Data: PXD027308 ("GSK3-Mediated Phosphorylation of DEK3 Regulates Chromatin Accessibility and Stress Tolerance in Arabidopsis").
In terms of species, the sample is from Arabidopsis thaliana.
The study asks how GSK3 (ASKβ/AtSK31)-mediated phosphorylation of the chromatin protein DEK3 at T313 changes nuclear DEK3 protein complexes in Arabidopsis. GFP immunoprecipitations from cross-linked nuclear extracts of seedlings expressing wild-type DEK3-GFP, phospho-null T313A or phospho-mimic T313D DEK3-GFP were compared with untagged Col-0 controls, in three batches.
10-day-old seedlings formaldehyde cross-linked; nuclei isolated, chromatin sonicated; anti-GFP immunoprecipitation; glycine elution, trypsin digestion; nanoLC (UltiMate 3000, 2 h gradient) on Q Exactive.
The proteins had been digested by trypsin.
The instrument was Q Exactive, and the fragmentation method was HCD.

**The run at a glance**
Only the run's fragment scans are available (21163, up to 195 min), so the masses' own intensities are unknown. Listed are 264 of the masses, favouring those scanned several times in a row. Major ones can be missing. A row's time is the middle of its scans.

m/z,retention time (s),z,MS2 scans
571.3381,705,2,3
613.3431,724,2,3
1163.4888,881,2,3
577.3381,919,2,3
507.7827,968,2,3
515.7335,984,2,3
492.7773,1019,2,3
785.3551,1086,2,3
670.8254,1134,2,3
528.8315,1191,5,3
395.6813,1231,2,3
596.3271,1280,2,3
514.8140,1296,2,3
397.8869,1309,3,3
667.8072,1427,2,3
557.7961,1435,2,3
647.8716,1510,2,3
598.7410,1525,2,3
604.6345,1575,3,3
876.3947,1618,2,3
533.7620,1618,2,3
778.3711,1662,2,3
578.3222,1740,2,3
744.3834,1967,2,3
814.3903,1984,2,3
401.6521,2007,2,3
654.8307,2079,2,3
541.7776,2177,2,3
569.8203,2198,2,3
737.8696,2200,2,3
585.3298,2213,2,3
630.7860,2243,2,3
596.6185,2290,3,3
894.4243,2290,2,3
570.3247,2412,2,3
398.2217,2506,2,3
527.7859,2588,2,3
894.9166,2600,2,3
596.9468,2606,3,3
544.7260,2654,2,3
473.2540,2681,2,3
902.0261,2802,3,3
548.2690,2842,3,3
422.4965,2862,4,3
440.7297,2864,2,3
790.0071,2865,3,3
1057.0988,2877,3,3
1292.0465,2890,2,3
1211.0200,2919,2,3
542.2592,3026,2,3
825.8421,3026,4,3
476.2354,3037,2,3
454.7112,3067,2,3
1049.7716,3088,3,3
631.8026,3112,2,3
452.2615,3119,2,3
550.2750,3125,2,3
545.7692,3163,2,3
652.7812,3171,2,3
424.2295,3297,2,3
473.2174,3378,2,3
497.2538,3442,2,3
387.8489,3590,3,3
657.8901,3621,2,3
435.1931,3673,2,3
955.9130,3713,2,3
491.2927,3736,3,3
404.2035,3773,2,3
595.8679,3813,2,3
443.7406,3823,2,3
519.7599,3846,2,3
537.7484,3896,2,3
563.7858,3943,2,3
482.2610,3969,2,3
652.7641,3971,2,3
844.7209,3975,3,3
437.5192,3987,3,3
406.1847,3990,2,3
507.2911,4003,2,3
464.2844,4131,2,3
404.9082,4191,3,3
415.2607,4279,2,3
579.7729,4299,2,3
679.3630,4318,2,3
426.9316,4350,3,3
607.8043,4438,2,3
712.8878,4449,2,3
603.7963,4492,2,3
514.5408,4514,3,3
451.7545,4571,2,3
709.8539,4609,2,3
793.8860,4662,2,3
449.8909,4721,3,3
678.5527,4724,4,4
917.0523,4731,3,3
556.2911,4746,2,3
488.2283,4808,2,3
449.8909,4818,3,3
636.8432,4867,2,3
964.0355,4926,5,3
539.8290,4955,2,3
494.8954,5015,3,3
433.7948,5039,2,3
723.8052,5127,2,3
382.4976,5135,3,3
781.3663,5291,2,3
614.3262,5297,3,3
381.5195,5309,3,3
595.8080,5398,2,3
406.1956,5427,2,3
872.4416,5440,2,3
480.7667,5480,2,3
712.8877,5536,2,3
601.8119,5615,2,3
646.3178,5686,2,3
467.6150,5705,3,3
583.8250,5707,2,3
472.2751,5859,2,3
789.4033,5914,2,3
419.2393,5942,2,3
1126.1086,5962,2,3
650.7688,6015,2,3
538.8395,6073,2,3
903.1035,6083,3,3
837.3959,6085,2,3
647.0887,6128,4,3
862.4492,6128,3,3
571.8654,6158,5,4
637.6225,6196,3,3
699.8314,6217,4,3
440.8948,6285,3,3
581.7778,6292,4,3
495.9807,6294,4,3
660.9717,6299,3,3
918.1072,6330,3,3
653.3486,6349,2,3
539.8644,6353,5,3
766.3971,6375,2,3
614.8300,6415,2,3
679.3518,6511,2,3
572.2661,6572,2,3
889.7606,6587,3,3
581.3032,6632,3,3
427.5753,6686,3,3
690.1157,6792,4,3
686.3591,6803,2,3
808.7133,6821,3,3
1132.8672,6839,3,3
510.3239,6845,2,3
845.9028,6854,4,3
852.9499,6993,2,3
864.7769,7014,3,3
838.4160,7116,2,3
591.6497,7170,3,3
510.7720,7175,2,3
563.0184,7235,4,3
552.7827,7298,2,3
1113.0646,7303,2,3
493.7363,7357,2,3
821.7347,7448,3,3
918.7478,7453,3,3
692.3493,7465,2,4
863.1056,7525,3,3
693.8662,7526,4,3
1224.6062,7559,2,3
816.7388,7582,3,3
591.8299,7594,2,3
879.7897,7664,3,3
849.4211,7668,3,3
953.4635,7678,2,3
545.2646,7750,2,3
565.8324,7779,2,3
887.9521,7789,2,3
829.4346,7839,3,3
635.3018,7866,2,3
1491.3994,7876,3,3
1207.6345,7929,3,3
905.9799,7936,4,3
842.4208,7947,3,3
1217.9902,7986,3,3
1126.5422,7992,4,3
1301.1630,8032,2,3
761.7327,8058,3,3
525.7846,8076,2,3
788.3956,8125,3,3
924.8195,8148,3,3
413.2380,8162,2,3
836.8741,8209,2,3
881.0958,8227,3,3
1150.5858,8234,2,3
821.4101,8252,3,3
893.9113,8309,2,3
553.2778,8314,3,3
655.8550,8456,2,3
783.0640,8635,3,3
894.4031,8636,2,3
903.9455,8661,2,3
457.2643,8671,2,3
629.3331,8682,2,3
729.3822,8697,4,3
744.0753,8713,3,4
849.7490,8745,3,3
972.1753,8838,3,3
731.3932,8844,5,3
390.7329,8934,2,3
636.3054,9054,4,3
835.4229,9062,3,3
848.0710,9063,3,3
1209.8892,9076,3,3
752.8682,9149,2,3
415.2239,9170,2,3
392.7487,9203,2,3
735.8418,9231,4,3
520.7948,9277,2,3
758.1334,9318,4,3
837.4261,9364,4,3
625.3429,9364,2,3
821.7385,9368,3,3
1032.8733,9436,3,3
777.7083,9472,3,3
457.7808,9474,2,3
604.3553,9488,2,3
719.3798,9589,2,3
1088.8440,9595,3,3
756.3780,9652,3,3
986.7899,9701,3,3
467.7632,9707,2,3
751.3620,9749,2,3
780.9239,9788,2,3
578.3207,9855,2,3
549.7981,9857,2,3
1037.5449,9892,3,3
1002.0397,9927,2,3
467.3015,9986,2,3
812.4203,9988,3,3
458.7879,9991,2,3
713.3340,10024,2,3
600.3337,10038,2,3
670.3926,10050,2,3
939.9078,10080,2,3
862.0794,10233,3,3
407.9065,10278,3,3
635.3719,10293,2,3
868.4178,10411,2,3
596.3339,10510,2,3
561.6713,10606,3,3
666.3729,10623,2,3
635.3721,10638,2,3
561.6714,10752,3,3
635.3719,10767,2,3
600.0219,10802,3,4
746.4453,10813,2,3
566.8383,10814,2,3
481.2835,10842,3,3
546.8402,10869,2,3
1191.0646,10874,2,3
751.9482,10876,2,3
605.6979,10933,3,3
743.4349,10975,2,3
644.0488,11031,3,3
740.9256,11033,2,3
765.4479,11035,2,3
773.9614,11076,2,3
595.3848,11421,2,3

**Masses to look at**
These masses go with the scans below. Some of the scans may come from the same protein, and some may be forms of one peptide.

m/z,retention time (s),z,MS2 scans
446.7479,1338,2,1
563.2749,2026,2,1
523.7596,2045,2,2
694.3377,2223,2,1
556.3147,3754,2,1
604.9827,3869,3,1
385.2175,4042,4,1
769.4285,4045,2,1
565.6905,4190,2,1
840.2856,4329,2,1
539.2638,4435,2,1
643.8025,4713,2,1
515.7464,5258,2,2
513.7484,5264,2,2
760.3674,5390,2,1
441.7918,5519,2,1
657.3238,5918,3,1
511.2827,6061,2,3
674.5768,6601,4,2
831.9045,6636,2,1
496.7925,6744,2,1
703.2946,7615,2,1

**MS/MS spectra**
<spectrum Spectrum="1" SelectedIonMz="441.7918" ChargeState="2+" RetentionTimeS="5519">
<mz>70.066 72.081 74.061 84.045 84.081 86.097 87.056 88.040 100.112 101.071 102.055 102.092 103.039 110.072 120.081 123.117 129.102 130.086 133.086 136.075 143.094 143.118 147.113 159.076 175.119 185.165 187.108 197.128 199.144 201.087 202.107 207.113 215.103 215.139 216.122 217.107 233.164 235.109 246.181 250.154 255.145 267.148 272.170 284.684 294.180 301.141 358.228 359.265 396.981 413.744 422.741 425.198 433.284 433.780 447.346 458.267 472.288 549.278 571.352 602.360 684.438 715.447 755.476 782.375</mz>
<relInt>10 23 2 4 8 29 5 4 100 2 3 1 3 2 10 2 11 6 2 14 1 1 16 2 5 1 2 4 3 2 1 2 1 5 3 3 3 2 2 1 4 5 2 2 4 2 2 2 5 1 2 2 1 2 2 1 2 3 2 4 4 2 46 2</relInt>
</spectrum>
Proposed peptides: {"VVLVPSIR": "likely, 70%"}
From: DNA polymerase alpha subunit B (Q9FXC8), if the peptide is right
Labelled peaks:
86.097: immonium L/I
72.081: immonium V
70.066: immonium P
175.119: y1
684.438: y6
199.144: b2
571.352: y5
472.288: y4

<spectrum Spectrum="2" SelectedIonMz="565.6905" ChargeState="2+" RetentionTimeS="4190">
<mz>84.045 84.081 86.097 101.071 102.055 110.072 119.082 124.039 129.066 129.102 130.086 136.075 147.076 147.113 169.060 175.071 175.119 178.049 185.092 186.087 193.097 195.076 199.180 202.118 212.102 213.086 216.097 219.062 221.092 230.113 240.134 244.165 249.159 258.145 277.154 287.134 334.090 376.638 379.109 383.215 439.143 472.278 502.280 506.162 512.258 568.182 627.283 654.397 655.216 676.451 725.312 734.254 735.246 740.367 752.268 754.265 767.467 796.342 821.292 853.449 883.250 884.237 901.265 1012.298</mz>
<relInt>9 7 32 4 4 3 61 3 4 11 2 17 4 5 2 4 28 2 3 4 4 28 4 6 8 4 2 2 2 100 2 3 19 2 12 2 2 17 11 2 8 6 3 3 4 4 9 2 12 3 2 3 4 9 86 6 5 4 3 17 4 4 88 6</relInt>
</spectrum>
Proposed peptides: {"TQC[+45.9877]PSEC[+45.9877]DR": "probable, 90%"}
From: Gibberellin-regulated protein 4 (GASA4, P46690)
Labelled peaks:
230.113: b2
901.265: y7
752.268: y6
175.119: y1
376.638: y6^2
655.216: y5
379.109: b3
84.045: immonium E-18
212.102: b2-18
439.143: y3
1012.298: y8-17
202.118: a2
102.055: immonium E
568.182: y4
101.071: immonium Q
213.086: b2-17
883.250: y7-18
884.237: y7-17
735.246: y6-17
185.092: PS internal
506.162: y8-18^2
734.254: y6-18
334.090: C[+45.9877]PS internal

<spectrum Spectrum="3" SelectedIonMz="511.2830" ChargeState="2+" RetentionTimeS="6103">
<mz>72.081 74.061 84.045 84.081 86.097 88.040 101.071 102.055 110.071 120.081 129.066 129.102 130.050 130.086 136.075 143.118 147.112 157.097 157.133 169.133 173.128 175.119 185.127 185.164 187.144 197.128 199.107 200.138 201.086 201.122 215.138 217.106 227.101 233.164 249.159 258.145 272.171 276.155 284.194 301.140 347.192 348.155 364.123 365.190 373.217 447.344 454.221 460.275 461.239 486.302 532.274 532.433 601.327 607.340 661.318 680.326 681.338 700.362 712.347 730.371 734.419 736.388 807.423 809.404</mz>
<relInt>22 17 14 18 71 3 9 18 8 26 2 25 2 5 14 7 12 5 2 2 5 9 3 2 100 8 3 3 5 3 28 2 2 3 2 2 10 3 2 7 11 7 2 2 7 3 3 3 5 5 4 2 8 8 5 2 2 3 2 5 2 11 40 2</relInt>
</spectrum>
Proposed peptides: {"TLAEFIAEK": "confident, 99%"}
From: PWWP domain-containing protein 2 (PDP2, Q9SF36)
Labelled peaks:
187.144: a2
86.097: immonium L/I
807.423: y7
215.138: b2
120.081: immonium F
129.102: y1-18
102.055: immonium E
84.081: immonium K-17
74.061: a1
84.045: immonium E-18
147.112: y1
347.192: y3
736.388: y6
607.340: y5
197.128: b2-18
348.155: AEF internal
461.239: LAEF internal
130.086: y1-17
201.086: AE internal
460.275: y4
185.127: LA internal
276.155: y2
157.133: LA-28 internal
258.145: y2-18

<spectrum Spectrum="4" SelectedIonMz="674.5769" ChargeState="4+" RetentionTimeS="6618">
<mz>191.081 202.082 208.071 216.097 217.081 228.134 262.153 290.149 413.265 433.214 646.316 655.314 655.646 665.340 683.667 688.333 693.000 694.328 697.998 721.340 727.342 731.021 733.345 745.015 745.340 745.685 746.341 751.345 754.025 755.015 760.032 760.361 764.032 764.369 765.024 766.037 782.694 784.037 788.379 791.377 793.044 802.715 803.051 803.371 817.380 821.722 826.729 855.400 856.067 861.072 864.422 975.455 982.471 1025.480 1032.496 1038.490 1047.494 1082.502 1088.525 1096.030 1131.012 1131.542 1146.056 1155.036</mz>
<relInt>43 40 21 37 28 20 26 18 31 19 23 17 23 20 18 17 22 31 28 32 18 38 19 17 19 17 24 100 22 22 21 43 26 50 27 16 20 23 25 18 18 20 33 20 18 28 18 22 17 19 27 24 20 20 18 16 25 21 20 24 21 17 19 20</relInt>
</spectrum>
Proposed peptides: no reliable match

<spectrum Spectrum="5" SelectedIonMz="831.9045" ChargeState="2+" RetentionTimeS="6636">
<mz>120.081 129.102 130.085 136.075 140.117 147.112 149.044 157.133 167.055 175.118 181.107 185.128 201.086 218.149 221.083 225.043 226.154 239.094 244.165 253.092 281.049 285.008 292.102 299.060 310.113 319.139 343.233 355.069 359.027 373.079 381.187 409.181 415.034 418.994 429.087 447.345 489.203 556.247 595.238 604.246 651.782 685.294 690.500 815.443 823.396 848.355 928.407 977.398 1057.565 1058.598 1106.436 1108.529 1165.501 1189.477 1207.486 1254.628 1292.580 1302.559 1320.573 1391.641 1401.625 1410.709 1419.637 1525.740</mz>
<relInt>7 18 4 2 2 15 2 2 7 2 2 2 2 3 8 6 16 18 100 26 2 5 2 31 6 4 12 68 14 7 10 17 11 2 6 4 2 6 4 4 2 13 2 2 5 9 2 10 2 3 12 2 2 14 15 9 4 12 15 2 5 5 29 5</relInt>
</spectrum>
Proposed peptides: {"HDGVFEYEETIVPK": "confident, 99%"}
From: PWWP domain-containing protein 2 (PDP2, Q9SF36)
Labelled peaks:
244.165: y2
1419.637: b12
253.092: b2
129.102: y1-18
409.181: b4
226.154: y2-18
147.112: y1
1320.573: b11
1207.486: b10
1189.477: b10-18
685.294: b6
1106.436: b9
1302.559: b11-18
343.233: y3
381.187: a4
977.398: b8
848.355: b7
1254.628: y10
120.081: immonium F
556.247: b5
310.113: b3
1410.709: y12
1401.625: b12-18
1525.740: y13
823.396: p-17^2
595.238: b10-18^2
1292.580: a11
604.246: b10^2
130.085: y1-17
136.075: immonium Y
815.443: y7
489.203: b8^2
651.782: b11-18^2
292.102: b3-18
1391.641: a12

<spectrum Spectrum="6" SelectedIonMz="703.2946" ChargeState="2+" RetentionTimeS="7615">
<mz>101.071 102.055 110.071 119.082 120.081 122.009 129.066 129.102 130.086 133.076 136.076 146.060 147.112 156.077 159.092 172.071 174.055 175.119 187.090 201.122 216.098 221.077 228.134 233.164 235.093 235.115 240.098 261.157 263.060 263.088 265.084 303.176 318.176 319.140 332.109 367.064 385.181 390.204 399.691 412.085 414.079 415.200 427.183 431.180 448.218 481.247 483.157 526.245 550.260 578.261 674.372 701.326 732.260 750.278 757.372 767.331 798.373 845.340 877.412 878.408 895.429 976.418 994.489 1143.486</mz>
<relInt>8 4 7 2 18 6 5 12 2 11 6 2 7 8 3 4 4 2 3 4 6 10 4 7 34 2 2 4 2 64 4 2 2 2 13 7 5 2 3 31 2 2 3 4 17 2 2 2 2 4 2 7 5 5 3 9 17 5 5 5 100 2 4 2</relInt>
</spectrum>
Proposed peptides: {"C[+45.9877]LC[+45.9877]VPPGYYGNK": "probable, 90%"}
From: Gibberellin-regulated protein 4 (GASA4, P46690)
Labelled peaks:
895.429: y8
263.088: b2
235.093: a2
412.085: b3
798.373: y7
448.218: y8^2
129.102: y1-18
701.326: y6
147.112: y1
136.076: immonium Y
122.009: a1
878.408: y8-17
261.157: y2
172.071: GN internal
994.489: y9
578.261: PPGYY internal
399.691: y7^2
481.247: y4
130.086: y1-17
318.176: y3
415.200: PPGY internal
1143.486: y10

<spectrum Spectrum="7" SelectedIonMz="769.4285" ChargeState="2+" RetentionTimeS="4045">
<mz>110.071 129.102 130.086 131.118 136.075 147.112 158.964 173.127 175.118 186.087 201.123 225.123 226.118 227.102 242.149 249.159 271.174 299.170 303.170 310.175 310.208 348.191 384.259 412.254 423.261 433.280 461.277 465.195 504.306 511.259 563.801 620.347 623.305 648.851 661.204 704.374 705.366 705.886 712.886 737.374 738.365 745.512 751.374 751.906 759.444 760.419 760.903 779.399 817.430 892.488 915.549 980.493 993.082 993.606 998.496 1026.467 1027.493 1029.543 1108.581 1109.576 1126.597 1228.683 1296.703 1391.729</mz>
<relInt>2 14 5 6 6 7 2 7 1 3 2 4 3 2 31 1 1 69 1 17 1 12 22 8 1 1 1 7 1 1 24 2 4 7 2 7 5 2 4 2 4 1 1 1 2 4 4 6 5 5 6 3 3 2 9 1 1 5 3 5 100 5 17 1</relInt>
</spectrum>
Proposed peptides: {"IQGIPHLRPSEYK": "confident, 99%"}
From: Large ribosomal subunit protein eL34z (RPL34A, Q42351)
Labelled peaks:
1126.597: y9
299.170: b3
242.149: b2
563.801: y9^2
384.259: a4
1296.703: y11
310.175: y2
129.102: y1-18
412.254: b4
147.112: y1
704.374: y12-17^2
648.851: y11^2
779.399: y6
915.549: b8
136.075: immonium Y
1228.683: b11
1109.576: y9-17
1029.543: y8
892.488: y7
130.086: y1-17
760.903: p-17^2
623.305: y5
760.419: p-18^2
712.886: y12^2
225.123: b2-17
1108.581: y9-18
186.087: QG internal
759.444: b7
110.071: immonium H
620.347: y10^2
1391.729: b12
504.306: PHLR internal
271.174: a3

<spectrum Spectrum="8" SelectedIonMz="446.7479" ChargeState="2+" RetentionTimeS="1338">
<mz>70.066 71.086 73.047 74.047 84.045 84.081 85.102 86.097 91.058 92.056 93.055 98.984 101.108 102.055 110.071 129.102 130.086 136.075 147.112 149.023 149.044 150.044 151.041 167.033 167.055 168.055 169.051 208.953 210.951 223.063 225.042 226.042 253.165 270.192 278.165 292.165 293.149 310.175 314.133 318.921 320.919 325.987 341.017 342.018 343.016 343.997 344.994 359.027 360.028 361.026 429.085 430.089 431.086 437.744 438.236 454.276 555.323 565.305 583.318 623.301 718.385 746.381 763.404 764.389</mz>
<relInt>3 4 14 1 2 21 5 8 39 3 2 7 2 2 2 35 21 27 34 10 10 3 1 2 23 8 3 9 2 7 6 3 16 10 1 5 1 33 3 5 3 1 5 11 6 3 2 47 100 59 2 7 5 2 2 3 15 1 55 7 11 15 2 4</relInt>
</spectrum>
Relative to scan 7, this peptide measures about 645.36 Da lighter. The peaks in common include scan 7's y1, y2 and y5. Shifted by that mass: scan 7's b8 to 270.192 (b2 here), b11 to 583.318 (b5 here), b12 to 746.381 (b6 here).
Proposed peptides: {"LRPSEYK": "probable, 85%"}
From: Large ribosomal subunit protein eL34z (RPL34A, Q42351)
Labelled peaks:
583.318: b5
129.102: y1-18
147.112: y1
310.175: y2
136.075: immonium Y
84.081: immonium K-17
130.086: y1-17
253.165: b2-17
555.323: a5
746.381: b6
718.385: a6
270.192: b2
86.097: immonium L/I
623.301: y5
292.165: b5^2
454.276: b4
314.133: PSE internal
70.066: immonium P
101.108: immonium K
437.744: p-18^2
102.055: immonium E
438.236: p-17^2
84.045: immonium E-18
565.305: b5-18
293.149: y2-17

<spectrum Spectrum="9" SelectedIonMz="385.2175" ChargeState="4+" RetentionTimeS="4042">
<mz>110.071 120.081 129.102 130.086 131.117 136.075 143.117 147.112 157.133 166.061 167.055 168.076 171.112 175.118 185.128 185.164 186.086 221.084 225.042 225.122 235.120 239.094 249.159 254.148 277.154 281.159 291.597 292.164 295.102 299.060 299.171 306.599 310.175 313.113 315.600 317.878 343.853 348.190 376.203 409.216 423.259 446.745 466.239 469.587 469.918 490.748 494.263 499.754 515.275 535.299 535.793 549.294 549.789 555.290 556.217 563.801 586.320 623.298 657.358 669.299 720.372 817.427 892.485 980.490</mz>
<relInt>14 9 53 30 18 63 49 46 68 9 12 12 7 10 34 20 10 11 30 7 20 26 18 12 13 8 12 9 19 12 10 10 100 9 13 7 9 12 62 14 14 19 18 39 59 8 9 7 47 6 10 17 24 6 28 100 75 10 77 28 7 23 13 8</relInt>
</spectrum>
Same neutral mass as scan 7, at another charge and at about the same time. The peaks in common include that scan's b3, y1, y2, y5, y7 and y9^2.
Proposed peptides: {"IQGIPHLRPSEYK": "confident, 99%"}
From: Large ribosomal subunit protein eL34z (RPL34A, Q42351)
Labelled peaks:
310.175: y2
563.801: y9^2
136.075: immonium Y
376.203: y9^3
129.102: y1-18
515.275: y8^2
147.112: y1
130.086: y1-17
446.745: y7^2
110.071: immonium H
892.485: y7
299.171: b3
623.298: y5
292.164: y2-18
343.853: y8^3
281.159: b3-18
225.122: b2-17
555.290: y9-17^2

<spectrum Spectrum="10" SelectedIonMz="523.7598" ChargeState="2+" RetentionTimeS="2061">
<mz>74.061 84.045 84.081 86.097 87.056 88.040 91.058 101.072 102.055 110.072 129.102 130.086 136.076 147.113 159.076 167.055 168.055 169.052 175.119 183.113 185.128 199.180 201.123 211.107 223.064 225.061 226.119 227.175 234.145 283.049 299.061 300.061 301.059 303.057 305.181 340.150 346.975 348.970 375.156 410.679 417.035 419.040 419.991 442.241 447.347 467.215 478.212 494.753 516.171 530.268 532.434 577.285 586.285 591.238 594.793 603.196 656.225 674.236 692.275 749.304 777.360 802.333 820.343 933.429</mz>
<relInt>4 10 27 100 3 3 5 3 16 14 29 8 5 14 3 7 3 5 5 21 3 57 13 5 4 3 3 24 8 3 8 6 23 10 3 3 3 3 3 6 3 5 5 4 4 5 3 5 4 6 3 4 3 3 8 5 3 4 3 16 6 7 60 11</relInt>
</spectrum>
Proposed peptides: {"ILAGTC[+45.9877]HSAK": "probable, 90%"}
From: Small ribosomal subunit protein uS17z (RPS11A, P16181) (or a close relative)
Labelled peaks:
86.097: immonium L/I
820.343: y8
199.180: a2
129.102: y1-18
84.081: immonium K-17
227.175: b2
749.304: y7
110.072: immonium H
147.113: y1
201.123: y2-17
933.429: y9
130.086: y1-17
802.333: y8-18
410.679: y8^2
467.215: y9^2
442.241: y4
74.061: immonium T
591.238: y5
692.275: y6
305.181: y3
185.128: LA internal
375.156: y7^2
159.076: GT internal

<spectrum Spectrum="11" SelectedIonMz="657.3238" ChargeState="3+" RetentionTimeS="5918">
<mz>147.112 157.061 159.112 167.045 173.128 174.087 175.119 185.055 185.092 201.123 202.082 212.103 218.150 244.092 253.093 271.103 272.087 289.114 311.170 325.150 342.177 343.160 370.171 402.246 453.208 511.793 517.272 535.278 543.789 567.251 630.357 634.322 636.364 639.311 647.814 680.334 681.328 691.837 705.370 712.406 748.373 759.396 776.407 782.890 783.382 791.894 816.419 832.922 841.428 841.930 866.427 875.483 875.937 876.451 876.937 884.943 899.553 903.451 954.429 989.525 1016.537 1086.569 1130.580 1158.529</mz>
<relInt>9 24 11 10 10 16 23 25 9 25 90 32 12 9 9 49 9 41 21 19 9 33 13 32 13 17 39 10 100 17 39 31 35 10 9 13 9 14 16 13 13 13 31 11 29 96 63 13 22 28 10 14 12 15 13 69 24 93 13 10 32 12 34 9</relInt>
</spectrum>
Proposed peptides: {"SNSVSLDHNLSGELDQVR": "confident, 99%"}
From: PWWP domain-containing protein 2 (PDP2, Q9SF36)
Labelled peaks:
791.894: y14^2
903.451: y8
202.082: b2
884.943: y16^2
816.419: y7
271.103: b3-18
289.114: b3
630.357: y5
517.272: y4
1130.580: y10
343.160: DQV internal
402.246: y3
1016.537: y9
634.322: y11^2
783.382: y14-17^2
841.930: y15^2 M+1
201.123: SL internal
185.055: b2-17
175.119: y1
841.428: y15^2
174.087: a2
691.837: y12^2
759.396: y6
453.208: SLDH internal
748.373: y13^2
370.171: b4-18
954.429: b9
832.922: y15-17^2
875.937: y16-18^2
782.890: y14-18^2
173.128: SL-28 internal
272.087: b3-17
244.092: DQ internal
253.093: DH internal

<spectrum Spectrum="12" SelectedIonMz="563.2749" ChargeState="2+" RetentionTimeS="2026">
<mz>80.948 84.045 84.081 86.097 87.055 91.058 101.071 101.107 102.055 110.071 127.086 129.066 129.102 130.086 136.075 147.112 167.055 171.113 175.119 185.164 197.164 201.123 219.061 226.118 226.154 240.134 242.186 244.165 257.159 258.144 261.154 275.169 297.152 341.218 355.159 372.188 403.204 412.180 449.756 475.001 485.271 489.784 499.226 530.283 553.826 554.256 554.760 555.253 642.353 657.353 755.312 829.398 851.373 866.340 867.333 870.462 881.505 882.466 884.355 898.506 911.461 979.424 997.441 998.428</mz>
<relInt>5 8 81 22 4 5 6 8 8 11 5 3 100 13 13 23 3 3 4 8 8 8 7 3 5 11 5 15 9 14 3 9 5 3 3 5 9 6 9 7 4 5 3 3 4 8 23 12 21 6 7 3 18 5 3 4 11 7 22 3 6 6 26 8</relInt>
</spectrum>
Proposed peptides: {"KLEIDDDQK, carrying a sodium ion in place of a proton (+21.982 Da) at an undetermined site": "probable, 90%"}
From: Small ribosomal subunit protein eS6y (RPS6B, P51430) (or a close relative)
Labelled peaks:
129.102: y1-18
84.081: immonium K-17
997.441: y8
554.760: p-17^2
147.112: y1
884.355: y7
86.097: immonium L/I
851.373: b7
258.144: y2-17
130.086: y1-17
257.159: y2-18
275.169: y2
102.055: immonium E
84.045: immonium E-18
101.107: a1
755.312: y6
412.180: y3
101.071: immonium Q
979.424: b8
242.186: b2
866.340: y7-18
867.333: y7-17
499.226: y8^2

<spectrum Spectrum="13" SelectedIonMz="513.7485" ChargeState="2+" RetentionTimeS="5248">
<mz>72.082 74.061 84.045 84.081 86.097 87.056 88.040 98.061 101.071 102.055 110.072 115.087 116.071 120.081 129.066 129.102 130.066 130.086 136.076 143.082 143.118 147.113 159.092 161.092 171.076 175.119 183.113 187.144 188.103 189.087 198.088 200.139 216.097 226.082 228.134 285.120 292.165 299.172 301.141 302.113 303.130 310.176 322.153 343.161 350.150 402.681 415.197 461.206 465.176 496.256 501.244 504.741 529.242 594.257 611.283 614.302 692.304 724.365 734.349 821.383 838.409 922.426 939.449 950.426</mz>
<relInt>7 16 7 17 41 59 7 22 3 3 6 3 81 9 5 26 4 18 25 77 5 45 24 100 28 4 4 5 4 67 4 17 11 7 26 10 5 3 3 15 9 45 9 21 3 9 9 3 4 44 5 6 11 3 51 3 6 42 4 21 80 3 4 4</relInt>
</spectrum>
Proposed peptides: {"STNLDWYK": "confident, 99%"}
From: Elongation factor 1-alpha 1 (A1, P0DH99)
Labelled peaks:
161.092: a2
838.409: y6
189.087: b2
87.056: immonium N
611.283: y4
147.113: y1
310.176: y2
496.256: y3
724.365: y5
86.097: immonium L/I
171.076: b2-18
228.134: NL internal
129.102: y1-18
136.076: immonium Y
159.092: immonium W
343.161: NLD internal
821.383: y6-17
130.086: y1-17
84.081: immonium K-17
200.139: NL-28 internal
74.061: immonium T
302.113: DW internal
216.097: TN internal
529.242: NLDW internal
285.120: b3-18
415.197: LDW internal
303.130: b3
322.153: WY-28 internal
88.040: immonium D
504.741: p-18^2
292.165: y2-18
939.449: y7
188.103: TN-28 internal
198.088: TN-18 internal
465.176: DWY internal
350.150: WY internal
922.426: y7-17
594.257: y4-17

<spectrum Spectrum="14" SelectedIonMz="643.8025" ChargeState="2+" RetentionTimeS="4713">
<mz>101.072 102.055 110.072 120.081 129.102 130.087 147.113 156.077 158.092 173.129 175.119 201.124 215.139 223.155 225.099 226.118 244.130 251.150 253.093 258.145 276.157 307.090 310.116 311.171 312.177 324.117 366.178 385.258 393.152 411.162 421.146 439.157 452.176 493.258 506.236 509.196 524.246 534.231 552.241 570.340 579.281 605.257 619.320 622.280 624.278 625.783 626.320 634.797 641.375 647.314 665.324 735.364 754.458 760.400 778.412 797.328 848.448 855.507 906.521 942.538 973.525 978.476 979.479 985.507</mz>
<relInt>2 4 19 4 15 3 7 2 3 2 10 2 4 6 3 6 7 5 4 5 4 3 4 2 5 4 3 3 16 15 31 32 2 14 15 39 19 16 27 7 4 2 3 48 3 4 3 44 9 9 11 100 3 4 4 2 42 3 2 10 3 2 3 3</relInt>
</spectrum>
Proposed peptides: {"EGDHIIIGQC[+45.9877]R": "possible, 45%", "EGDHLIIGQC[+45.9877]R": "possible, 45%"}
Mass alone cannot separate the I and L versions.
From: Small ribosomal subunit protein uS17z (RPS11A, P16181)
Labelled peaks for the leading candidate:
735.364: y6
622.280: y5
634.797: p-18^2
848.448: y7
509.196: y4
439.157: b4
421.146: b4-18
552.241: b5
110.072: immonium H
524.246: a5
534.231: b5-18
411.162: a4
493.258: y8^2
665.324: b6
175.119: y1
647.314: b6-18
223.155: HI-28 internal
251.150: HI internal
579.281: y10^2
102.055: a1
253.093: DH internal
310.116: GDH internal
778.412: b7
760.400: b7-18
324.117: y2
985.507: y8
307.090: y2-17
158.092: y1-17
225.099: DH-28 internal
366.178: DHI internal
605.257: y5-17
452.176: y3
101.072: immonium Q

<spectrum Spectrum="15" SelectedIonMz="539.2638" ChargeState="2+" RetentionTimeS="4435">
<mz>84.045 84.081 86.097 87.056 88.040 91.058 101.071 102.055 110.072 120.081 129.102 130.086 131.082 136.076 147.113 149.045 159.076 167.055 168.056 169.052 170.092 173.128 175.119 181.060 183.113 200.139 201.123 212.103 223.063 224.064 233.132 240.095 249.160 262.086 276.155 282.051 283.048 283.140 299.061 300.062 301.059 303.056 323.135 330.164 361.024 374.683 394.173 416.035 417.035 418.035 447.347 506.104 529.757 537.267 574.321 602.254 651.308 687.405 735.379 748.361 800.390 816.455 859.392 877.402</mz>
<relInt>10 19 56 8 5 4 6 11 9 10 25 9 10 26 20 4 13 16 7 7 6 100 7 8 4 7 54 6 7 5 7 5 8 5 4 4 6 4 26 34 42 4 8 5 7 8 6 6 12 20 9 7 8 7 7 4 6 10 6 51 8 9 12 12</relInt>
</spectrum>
Proposed peptides: {"SLEPNAW(kyn)EK": "probable, 85%"}
From: DNA topoisomerase 1 alpha (TOP1A, P30181)
Labelled peaks:
173.128: a2
86.097: immonium L/I
201.123: b2
748.361: y6
129.102: y1-18
147.113: y1
84.081: immonium K-17
859.392: y7-18
877.402: y7
102.055: immonium E
84.045: immonium E-18
130.086: y1-17
87.056: immonium N
374.683: y6^2
537.267: y4
212.103: PN internal
651.308: y5
330.164: b3
183.113: b2-18
602.254: PNAW(kyn)E internal
283.140: PNA internal
276.155: y2

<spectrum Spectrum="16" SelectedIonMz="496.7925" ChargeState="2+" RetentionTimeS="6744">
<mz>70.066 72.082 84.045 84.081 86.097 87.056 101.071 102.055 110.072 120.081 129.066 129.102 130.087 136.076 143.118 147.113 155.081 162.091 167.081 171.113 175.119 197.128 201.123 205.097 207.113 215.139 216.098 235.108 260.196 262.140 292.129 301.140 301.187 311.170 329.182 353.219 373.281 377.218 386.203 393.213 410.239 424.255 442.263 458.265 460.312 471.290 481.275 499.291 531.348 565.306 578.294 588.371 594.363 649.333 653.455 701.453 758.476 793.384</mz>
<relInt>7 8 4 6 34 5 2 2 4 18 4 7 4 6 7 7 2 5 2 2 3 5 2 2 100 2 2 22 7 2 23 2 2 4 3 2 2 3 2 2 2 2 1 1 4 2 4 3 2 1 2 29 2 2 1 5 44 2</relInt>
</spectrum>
Proposed peptides: {"SFGIGASILK": "confident, 99%"}
From: PWWP domain-containing protein 2 (PDP2, Q9SF36)
Labelled peaks:
207.113: a2
758.476: y8
86.097: immonium L/I
588.371: y6
292.129: b3
235.108: b2
120.081: immonium F
260.196: y2
147.113: y1
129.102: y1-18
143.118: GI-28 internal
84.081: immonium K-17
701.453: y7
130.087: y1-17
129.066: GA internal
460.312: y4
329.182: IGAS internal
101.071: GA-28 internal
373.281: y3
216.098: GAS internal
171.113: GI internal
201.123: SI internal
531.348: y5
205.097: FG internal

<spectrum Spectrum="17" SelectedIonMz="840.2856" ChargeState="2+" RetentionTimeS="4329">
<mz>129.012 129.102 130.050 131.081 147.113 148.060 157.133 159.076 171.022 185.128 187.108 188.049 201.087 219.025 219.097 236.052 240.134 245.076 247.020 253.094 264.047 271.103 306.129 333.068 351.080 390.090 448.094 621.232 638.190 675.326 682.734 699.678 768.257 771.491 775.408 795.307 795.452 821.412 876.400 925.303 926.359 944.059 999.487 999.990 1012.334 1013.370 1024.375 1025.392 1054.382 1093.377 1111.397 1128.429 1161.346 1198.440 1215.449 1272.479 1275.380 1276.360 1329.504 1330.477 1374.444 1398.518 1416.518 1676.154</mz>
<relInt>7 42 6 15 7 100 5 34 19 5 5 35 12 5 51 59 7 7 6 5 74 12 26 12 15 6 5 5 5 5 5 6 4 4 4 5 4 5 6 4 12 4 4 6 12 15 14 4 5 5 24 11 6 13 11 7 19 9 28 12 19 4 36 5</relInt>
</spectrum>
Proposed peptides: {"NC[+45.9877]SGGSDSC[+45.9877]KEDVSAE": "probable, 90%"}
From: PWWP domain-containing protein 2 (PDP2, Q9SF36)
Labelled peaks:
148.060: y1
264.047: b2
236.052: a2
219.097: y2
1416.518: y14
159.076: SA internal
1329.504: y13
306.129: y3
1111.397: y10-17
1275.380: b12
1374.444: b13
131.081: SA-28 internal
351.080: b3
926.359: y8
333.068: b3-18
201.087: y2-18
1215.449: y11
1128.429: y10
245.076: ED internal
1272.479: y12
130.050: y1-18
247.020: b2-17
390.090: b4-18
187.108: VS internal
448.094: b5-17
638.190: b12^2
1398.518: y14-18

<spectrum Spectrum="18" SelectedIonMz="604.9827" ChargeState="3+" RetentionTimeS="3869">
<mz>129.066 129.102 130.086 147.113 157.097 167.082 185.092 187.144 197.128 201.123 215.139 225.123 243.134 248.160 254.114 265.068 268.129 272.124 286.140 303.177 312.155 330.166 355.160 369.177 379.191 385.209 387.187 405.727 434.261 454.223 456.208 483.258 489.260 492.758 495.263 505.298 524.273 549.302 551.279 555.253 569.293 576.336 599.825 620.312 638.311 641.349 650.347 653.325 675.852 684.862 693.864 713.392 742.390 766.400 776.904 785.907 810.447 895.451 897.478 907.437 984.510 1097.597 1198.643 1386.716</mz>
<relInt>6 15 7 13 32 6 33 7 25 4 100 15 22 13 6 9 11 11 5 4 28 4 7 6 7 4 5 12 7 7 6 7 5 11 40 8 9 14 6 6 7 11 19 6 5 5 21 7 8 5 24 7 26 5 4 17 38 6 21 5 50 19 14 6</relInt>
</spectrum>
Proposed peptides: {"EISPSTTLSSPHAASVTK": "confident, 99%"}
From: PWWP domain-containing protein 2 (PDP2, Q9SF36)
Labelled peaks:
215.139: a2
984.510: y10
495.263: y15^3
810.447: y8
185.092: SP internal
157.097: SP-28 internal
312.155: b3-18
742.390: y15^2
693.864: y14^2
243.134: b2
897.478: y9
650.347: y13^2
599.825: y12^2
1097.597: y11
785.907: y16^2
129.102: y1-18
225.123: b2-18
1198.643: y12
549.302: y11^2
248.160: y2
147.113: y1
405.727: y8^2
272.124: SPS internal
268.129: PST-18 internal
576.336: y6
492.758: y10^2
524.273: y16^3
505.298: y5
713.392: y7
130.086: y1-17
434.261: y4
254.114: SPS-18 internal
167.082: SP-18 internal
1386.716: y14
684.862: y14-18^2
286.140: PST internal
387.187: PSTT internal
641.349: y13-18^2
776.904: y16-18^2
330.166: b3
385.209: ISPS internal
201.123: IS internal

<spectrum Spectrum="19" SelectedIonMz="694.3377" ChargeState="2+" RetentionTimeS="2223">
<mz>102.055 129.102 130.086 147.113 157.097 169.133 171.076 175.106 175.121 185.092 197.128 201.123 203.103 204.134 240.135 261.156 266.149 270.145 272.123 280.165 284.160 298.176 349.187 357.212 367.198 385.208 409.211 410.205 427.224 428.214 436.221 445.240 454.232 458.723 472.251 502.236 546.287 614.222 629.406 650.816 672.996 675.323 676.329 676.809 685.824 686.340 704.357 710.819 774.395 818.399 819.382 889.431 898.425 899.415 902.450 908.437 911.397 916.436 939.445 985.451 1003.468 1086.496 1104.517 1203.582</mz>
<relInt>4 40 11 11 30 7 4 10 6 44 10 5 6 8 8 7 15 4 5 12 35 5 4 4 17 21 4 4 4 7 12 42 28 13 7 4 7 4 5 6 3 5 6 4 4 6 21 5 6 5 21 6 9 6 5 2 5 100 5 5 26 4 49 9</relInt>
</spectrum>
Proposed peptides: {"SPVTSPN(deam)GTTPSNK": "confident, 98%"}
From: DNA topoisomerase 1 alpha (TOP1A, P30181)
Labelled peaks:
916.436: y9
1104.517: y11
185.092: b2
445.240: y4
129.102: y1-18
284.160: b3
157.097: a2
454.232: b5-18
1003.468: y10
385.208: b4
704.357: y7
819.382: y8
367.198: b4-18
266.149: b3-18
458.723: y9^2
280.165: PVT-18 internal
147.113: y1
130.086: y1-17
197.128: PV internal
175.106: TT-28 internal
898.425: y9-18
1203.582: y12
428.214: y4-17
169.133: PV-28 internal
546.287: y5
261.156: y2
203.103: TT internal
686.340: y7-18
899.415: y9-17
650.816: y13^2
201.123: VT internal
298.176: PVT internal
985.451: y10-18
502.236: y10^2
1086.496: y11-18
357.212: a4
685.824: p-17^2

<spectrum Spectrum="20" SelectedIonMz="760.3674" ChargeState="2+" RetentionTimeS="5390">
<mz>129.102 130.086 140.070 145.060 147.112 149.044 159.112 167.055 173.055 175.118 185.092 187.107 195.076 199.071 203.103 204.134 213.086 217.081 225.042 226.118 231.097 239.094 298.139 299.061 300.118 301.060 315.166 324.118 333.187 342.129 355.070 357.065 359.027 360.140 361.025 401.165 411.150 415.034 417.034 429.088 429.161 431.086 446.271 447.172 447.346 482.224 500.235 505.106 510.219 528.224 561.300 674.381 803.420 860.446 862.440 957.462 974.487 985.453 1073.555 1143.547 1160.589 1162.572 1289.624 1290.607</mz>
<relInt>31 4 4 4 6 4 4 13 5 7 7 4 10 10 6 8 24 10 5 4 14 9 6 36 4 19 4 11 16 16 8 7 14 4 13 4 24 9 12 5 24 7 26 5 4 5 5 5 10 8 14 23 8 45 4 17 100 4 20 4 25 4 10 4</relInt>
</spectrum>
Proposed peptides: {"ETESVNGELDLGTR": "confident, 99%"}
From: PWWP domain-containing protein 2 (PDP2, Q9SF36)
Labelled peaks:
974.487: y9
860.446: y8
446.271: y4
1160.589: y11
213.086: b2-18
429.161: b4-18
674.381: y6
1073.555: y10
957.462: y9-17
342.129: b3-18
333.187: y3
561.300: y5
231.097: b2
217.081: ES internal
1289.624: y12
199.071: ES-18 internal
803.420: y7
528.224: b5-18
175.118: y1
203.103: a2
447.172: b4
360.140: b3
187.107: SV internal
159.112: SV-28 internal

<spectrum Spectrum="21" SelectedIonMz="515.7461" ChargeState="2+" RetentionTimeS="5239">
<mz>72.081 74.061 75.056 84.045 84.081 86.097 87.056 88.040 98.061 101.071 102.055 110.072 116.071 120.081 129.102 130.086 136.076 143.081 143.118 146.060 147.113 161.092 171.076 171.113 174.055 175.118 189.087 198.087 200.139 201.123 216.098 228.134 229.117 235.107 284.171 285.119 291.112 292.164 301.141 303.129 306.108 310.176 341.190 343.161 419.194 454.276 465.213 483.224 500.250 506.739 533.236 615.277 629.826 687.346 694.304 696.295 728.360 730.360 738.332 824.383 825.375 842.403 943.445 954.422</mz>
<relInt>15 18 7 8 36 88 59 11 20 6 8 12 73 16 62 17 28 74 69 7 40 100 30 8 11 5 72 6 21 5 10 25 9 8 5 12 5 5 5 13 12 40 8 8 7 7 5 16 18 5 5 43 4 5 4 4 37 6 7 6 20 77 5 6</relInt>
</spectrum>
Against scan 13, this peptide measures about 4.00 Da heavier. The peaks in common include that scan's b2, b3, y1 and y2. Moved by the same mass: scan 13's y3 to 500.250, y4 to 615.277, y5 to 728.360, y6 to 842.403, y7 to 943.445.
Proposed peptides: {"STNLDW(kyn)YK": "probable, 90%"}
From: Elongation factor 1-alpha 1 (A1, P0DH99)
Labelled peaks:
161.092: a2
86.097: immonium L/I
842.403: y6
189.087: b2
129.102: y1-18
87.056: immonium N
615.277: y4
310.176: y2
147.113: y1
728.360: y5
84.081: immonium K-17
171.076: b2-18
136.076: immonium Y
228.134: NL internal
200.139: NL-28 internal
825.375: y6-17
74.061: immonium T
500.250: y3
130.086: y1-17
483.224: y3-17
303.129: b3
306.108: DW(kyn) internal
285.119: b3-18
88.040: immonium D
216.098: TN internal
229.117: LD internal
343.161: NLD internal
419.194: LDW(kyn) internal
198.087: TN-18 internal
506.739: p-18^2
533.236: NLDW(kyn) internal
292.164: y2-18
201.123: LD-28 internal
943.445: y7

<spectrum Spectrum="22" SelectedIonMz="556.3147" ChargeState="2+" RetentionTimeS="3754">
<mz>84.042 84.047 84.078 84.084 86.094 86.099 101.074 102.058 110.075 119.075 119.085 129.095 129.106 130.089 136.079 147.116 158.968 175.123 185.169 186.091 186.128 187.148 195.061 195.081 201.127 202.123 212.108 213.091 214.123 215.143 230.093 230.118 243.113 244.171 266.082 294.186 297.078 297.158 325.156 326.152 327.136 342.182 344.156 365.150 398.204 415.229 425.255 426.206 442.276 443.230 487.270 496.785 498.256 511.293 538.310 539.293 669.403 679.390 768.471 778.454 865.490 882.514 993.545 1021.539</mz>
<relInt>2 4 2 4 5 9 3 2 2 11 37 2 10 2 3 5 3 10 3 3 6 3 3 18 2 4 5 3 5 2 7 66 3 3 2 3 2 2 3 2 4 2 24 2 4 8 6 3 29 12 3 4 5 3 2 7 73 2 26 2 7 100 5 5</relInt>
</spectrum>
Proposed peptides: {"TQNVINPGIR": "probable, 90%"}
From: PWWP domain-containing protein 2 (PDP2, Q9SF36)
Labelled peaks:
882.514: y8
669.403: y6
442.276: y4
768.471: y7
344.156: b3
539.293: y5-17
865.490: y8-17
993.545: y9-17

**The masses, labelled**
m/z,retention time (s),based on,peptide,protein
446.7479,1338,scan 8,LRPSEYK,RPL34A
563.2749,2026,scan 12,KLEIDDDQK with a sodium ion in place of a proton (+21.982 Da) (unlocalised),RPS6B (or a close relative)
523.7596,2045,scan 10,ILAGTC[+45.9877]HSAK,RPS11A (or a close relative)
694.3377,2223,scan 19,SPVTSPN(deam)GTTPSNK,TOP1A
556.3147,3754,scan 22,TQNVINPGIR,PDP2
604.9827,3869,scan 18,EISPSTTLSSPHAASVTK,PDP2
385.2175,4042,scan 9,IQGIPHLRPSEYK,RPL34A
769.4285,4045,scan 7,IQGIPHLRPSEYK,RPL34A
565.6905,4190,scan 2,TQC[+45.9877]PSEC[+45.9877]DR,GASA4
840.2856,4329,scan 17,NC[+45.9877]SGGSDSC[+45.9877]KEDVSAE,PDP2
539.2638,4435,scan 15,SLEPNAW(kyn)EK,TOP1A
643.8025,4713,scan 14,EGDHIIIGQC[+45.9877]R (I or L uncertain),RPS11A
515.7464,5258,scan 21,STNLDW(kyn)YK,A1
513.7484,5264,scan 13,STNLDWYK,A1
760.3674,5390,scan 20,ETESVNGELDLGTR,PDP2
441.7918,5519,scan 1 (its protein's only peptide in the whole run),VVLVPSIR (uncertain),"DNA polymerase alpha subunit B (Q9FXC8), if the peptide is right (rests on one peptide)"
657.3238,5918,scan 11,SNSVSLDHNLSGELDQVR,PDP2
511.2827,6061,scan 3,TLAEFIAEK,PDP2
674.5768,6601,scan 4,unknown,-
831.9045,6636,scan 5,HDGVFEYEETIVPK,PDP2
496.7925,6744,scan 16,SFGIGASILK,PDP2
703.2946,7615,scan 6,C[+45.9877]LC[+45.9877]VPPGYYGNK,GASA4

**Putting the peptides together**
- Scans 2 and 6: 2 peptides of Gibberellin-regulated protein 4 (GASA4, P46690). These scans cover residues 46-54 and 76-87 of its 106 residues.
- Scans 3, 5, 11, 16, 17, 18, 20 and 22: 8 peptides of PWWP domain-containing protein 2 (PDP2, Q9SF36). These scans cover residues 70-83, 307-316, 447-460, 465-473, 548-557, 604-621, 627-644 and 711-726 of its 726 residues.
- Scans 7, 8 and 9: 2 peptides of Large ribosomal subunit protein eL34z (RPL34A, Q42351). These scans cover residues 51-63 of its 120 residues.
- Scans 10 and 14: 2 peptides of Small ribosomal subunit protein uS17z (RPS11A, P16181). These scans cover residues 71-80 and 120-130 of its 160 residues. 1 of the peptides could also come from a close relative.
- Scans 15 and 19: 2 peptides of DNA topoisomerase 1 alpha (TOP1A, P30181). These scans cover residues 59-72 and 830-838 of its 916 residues.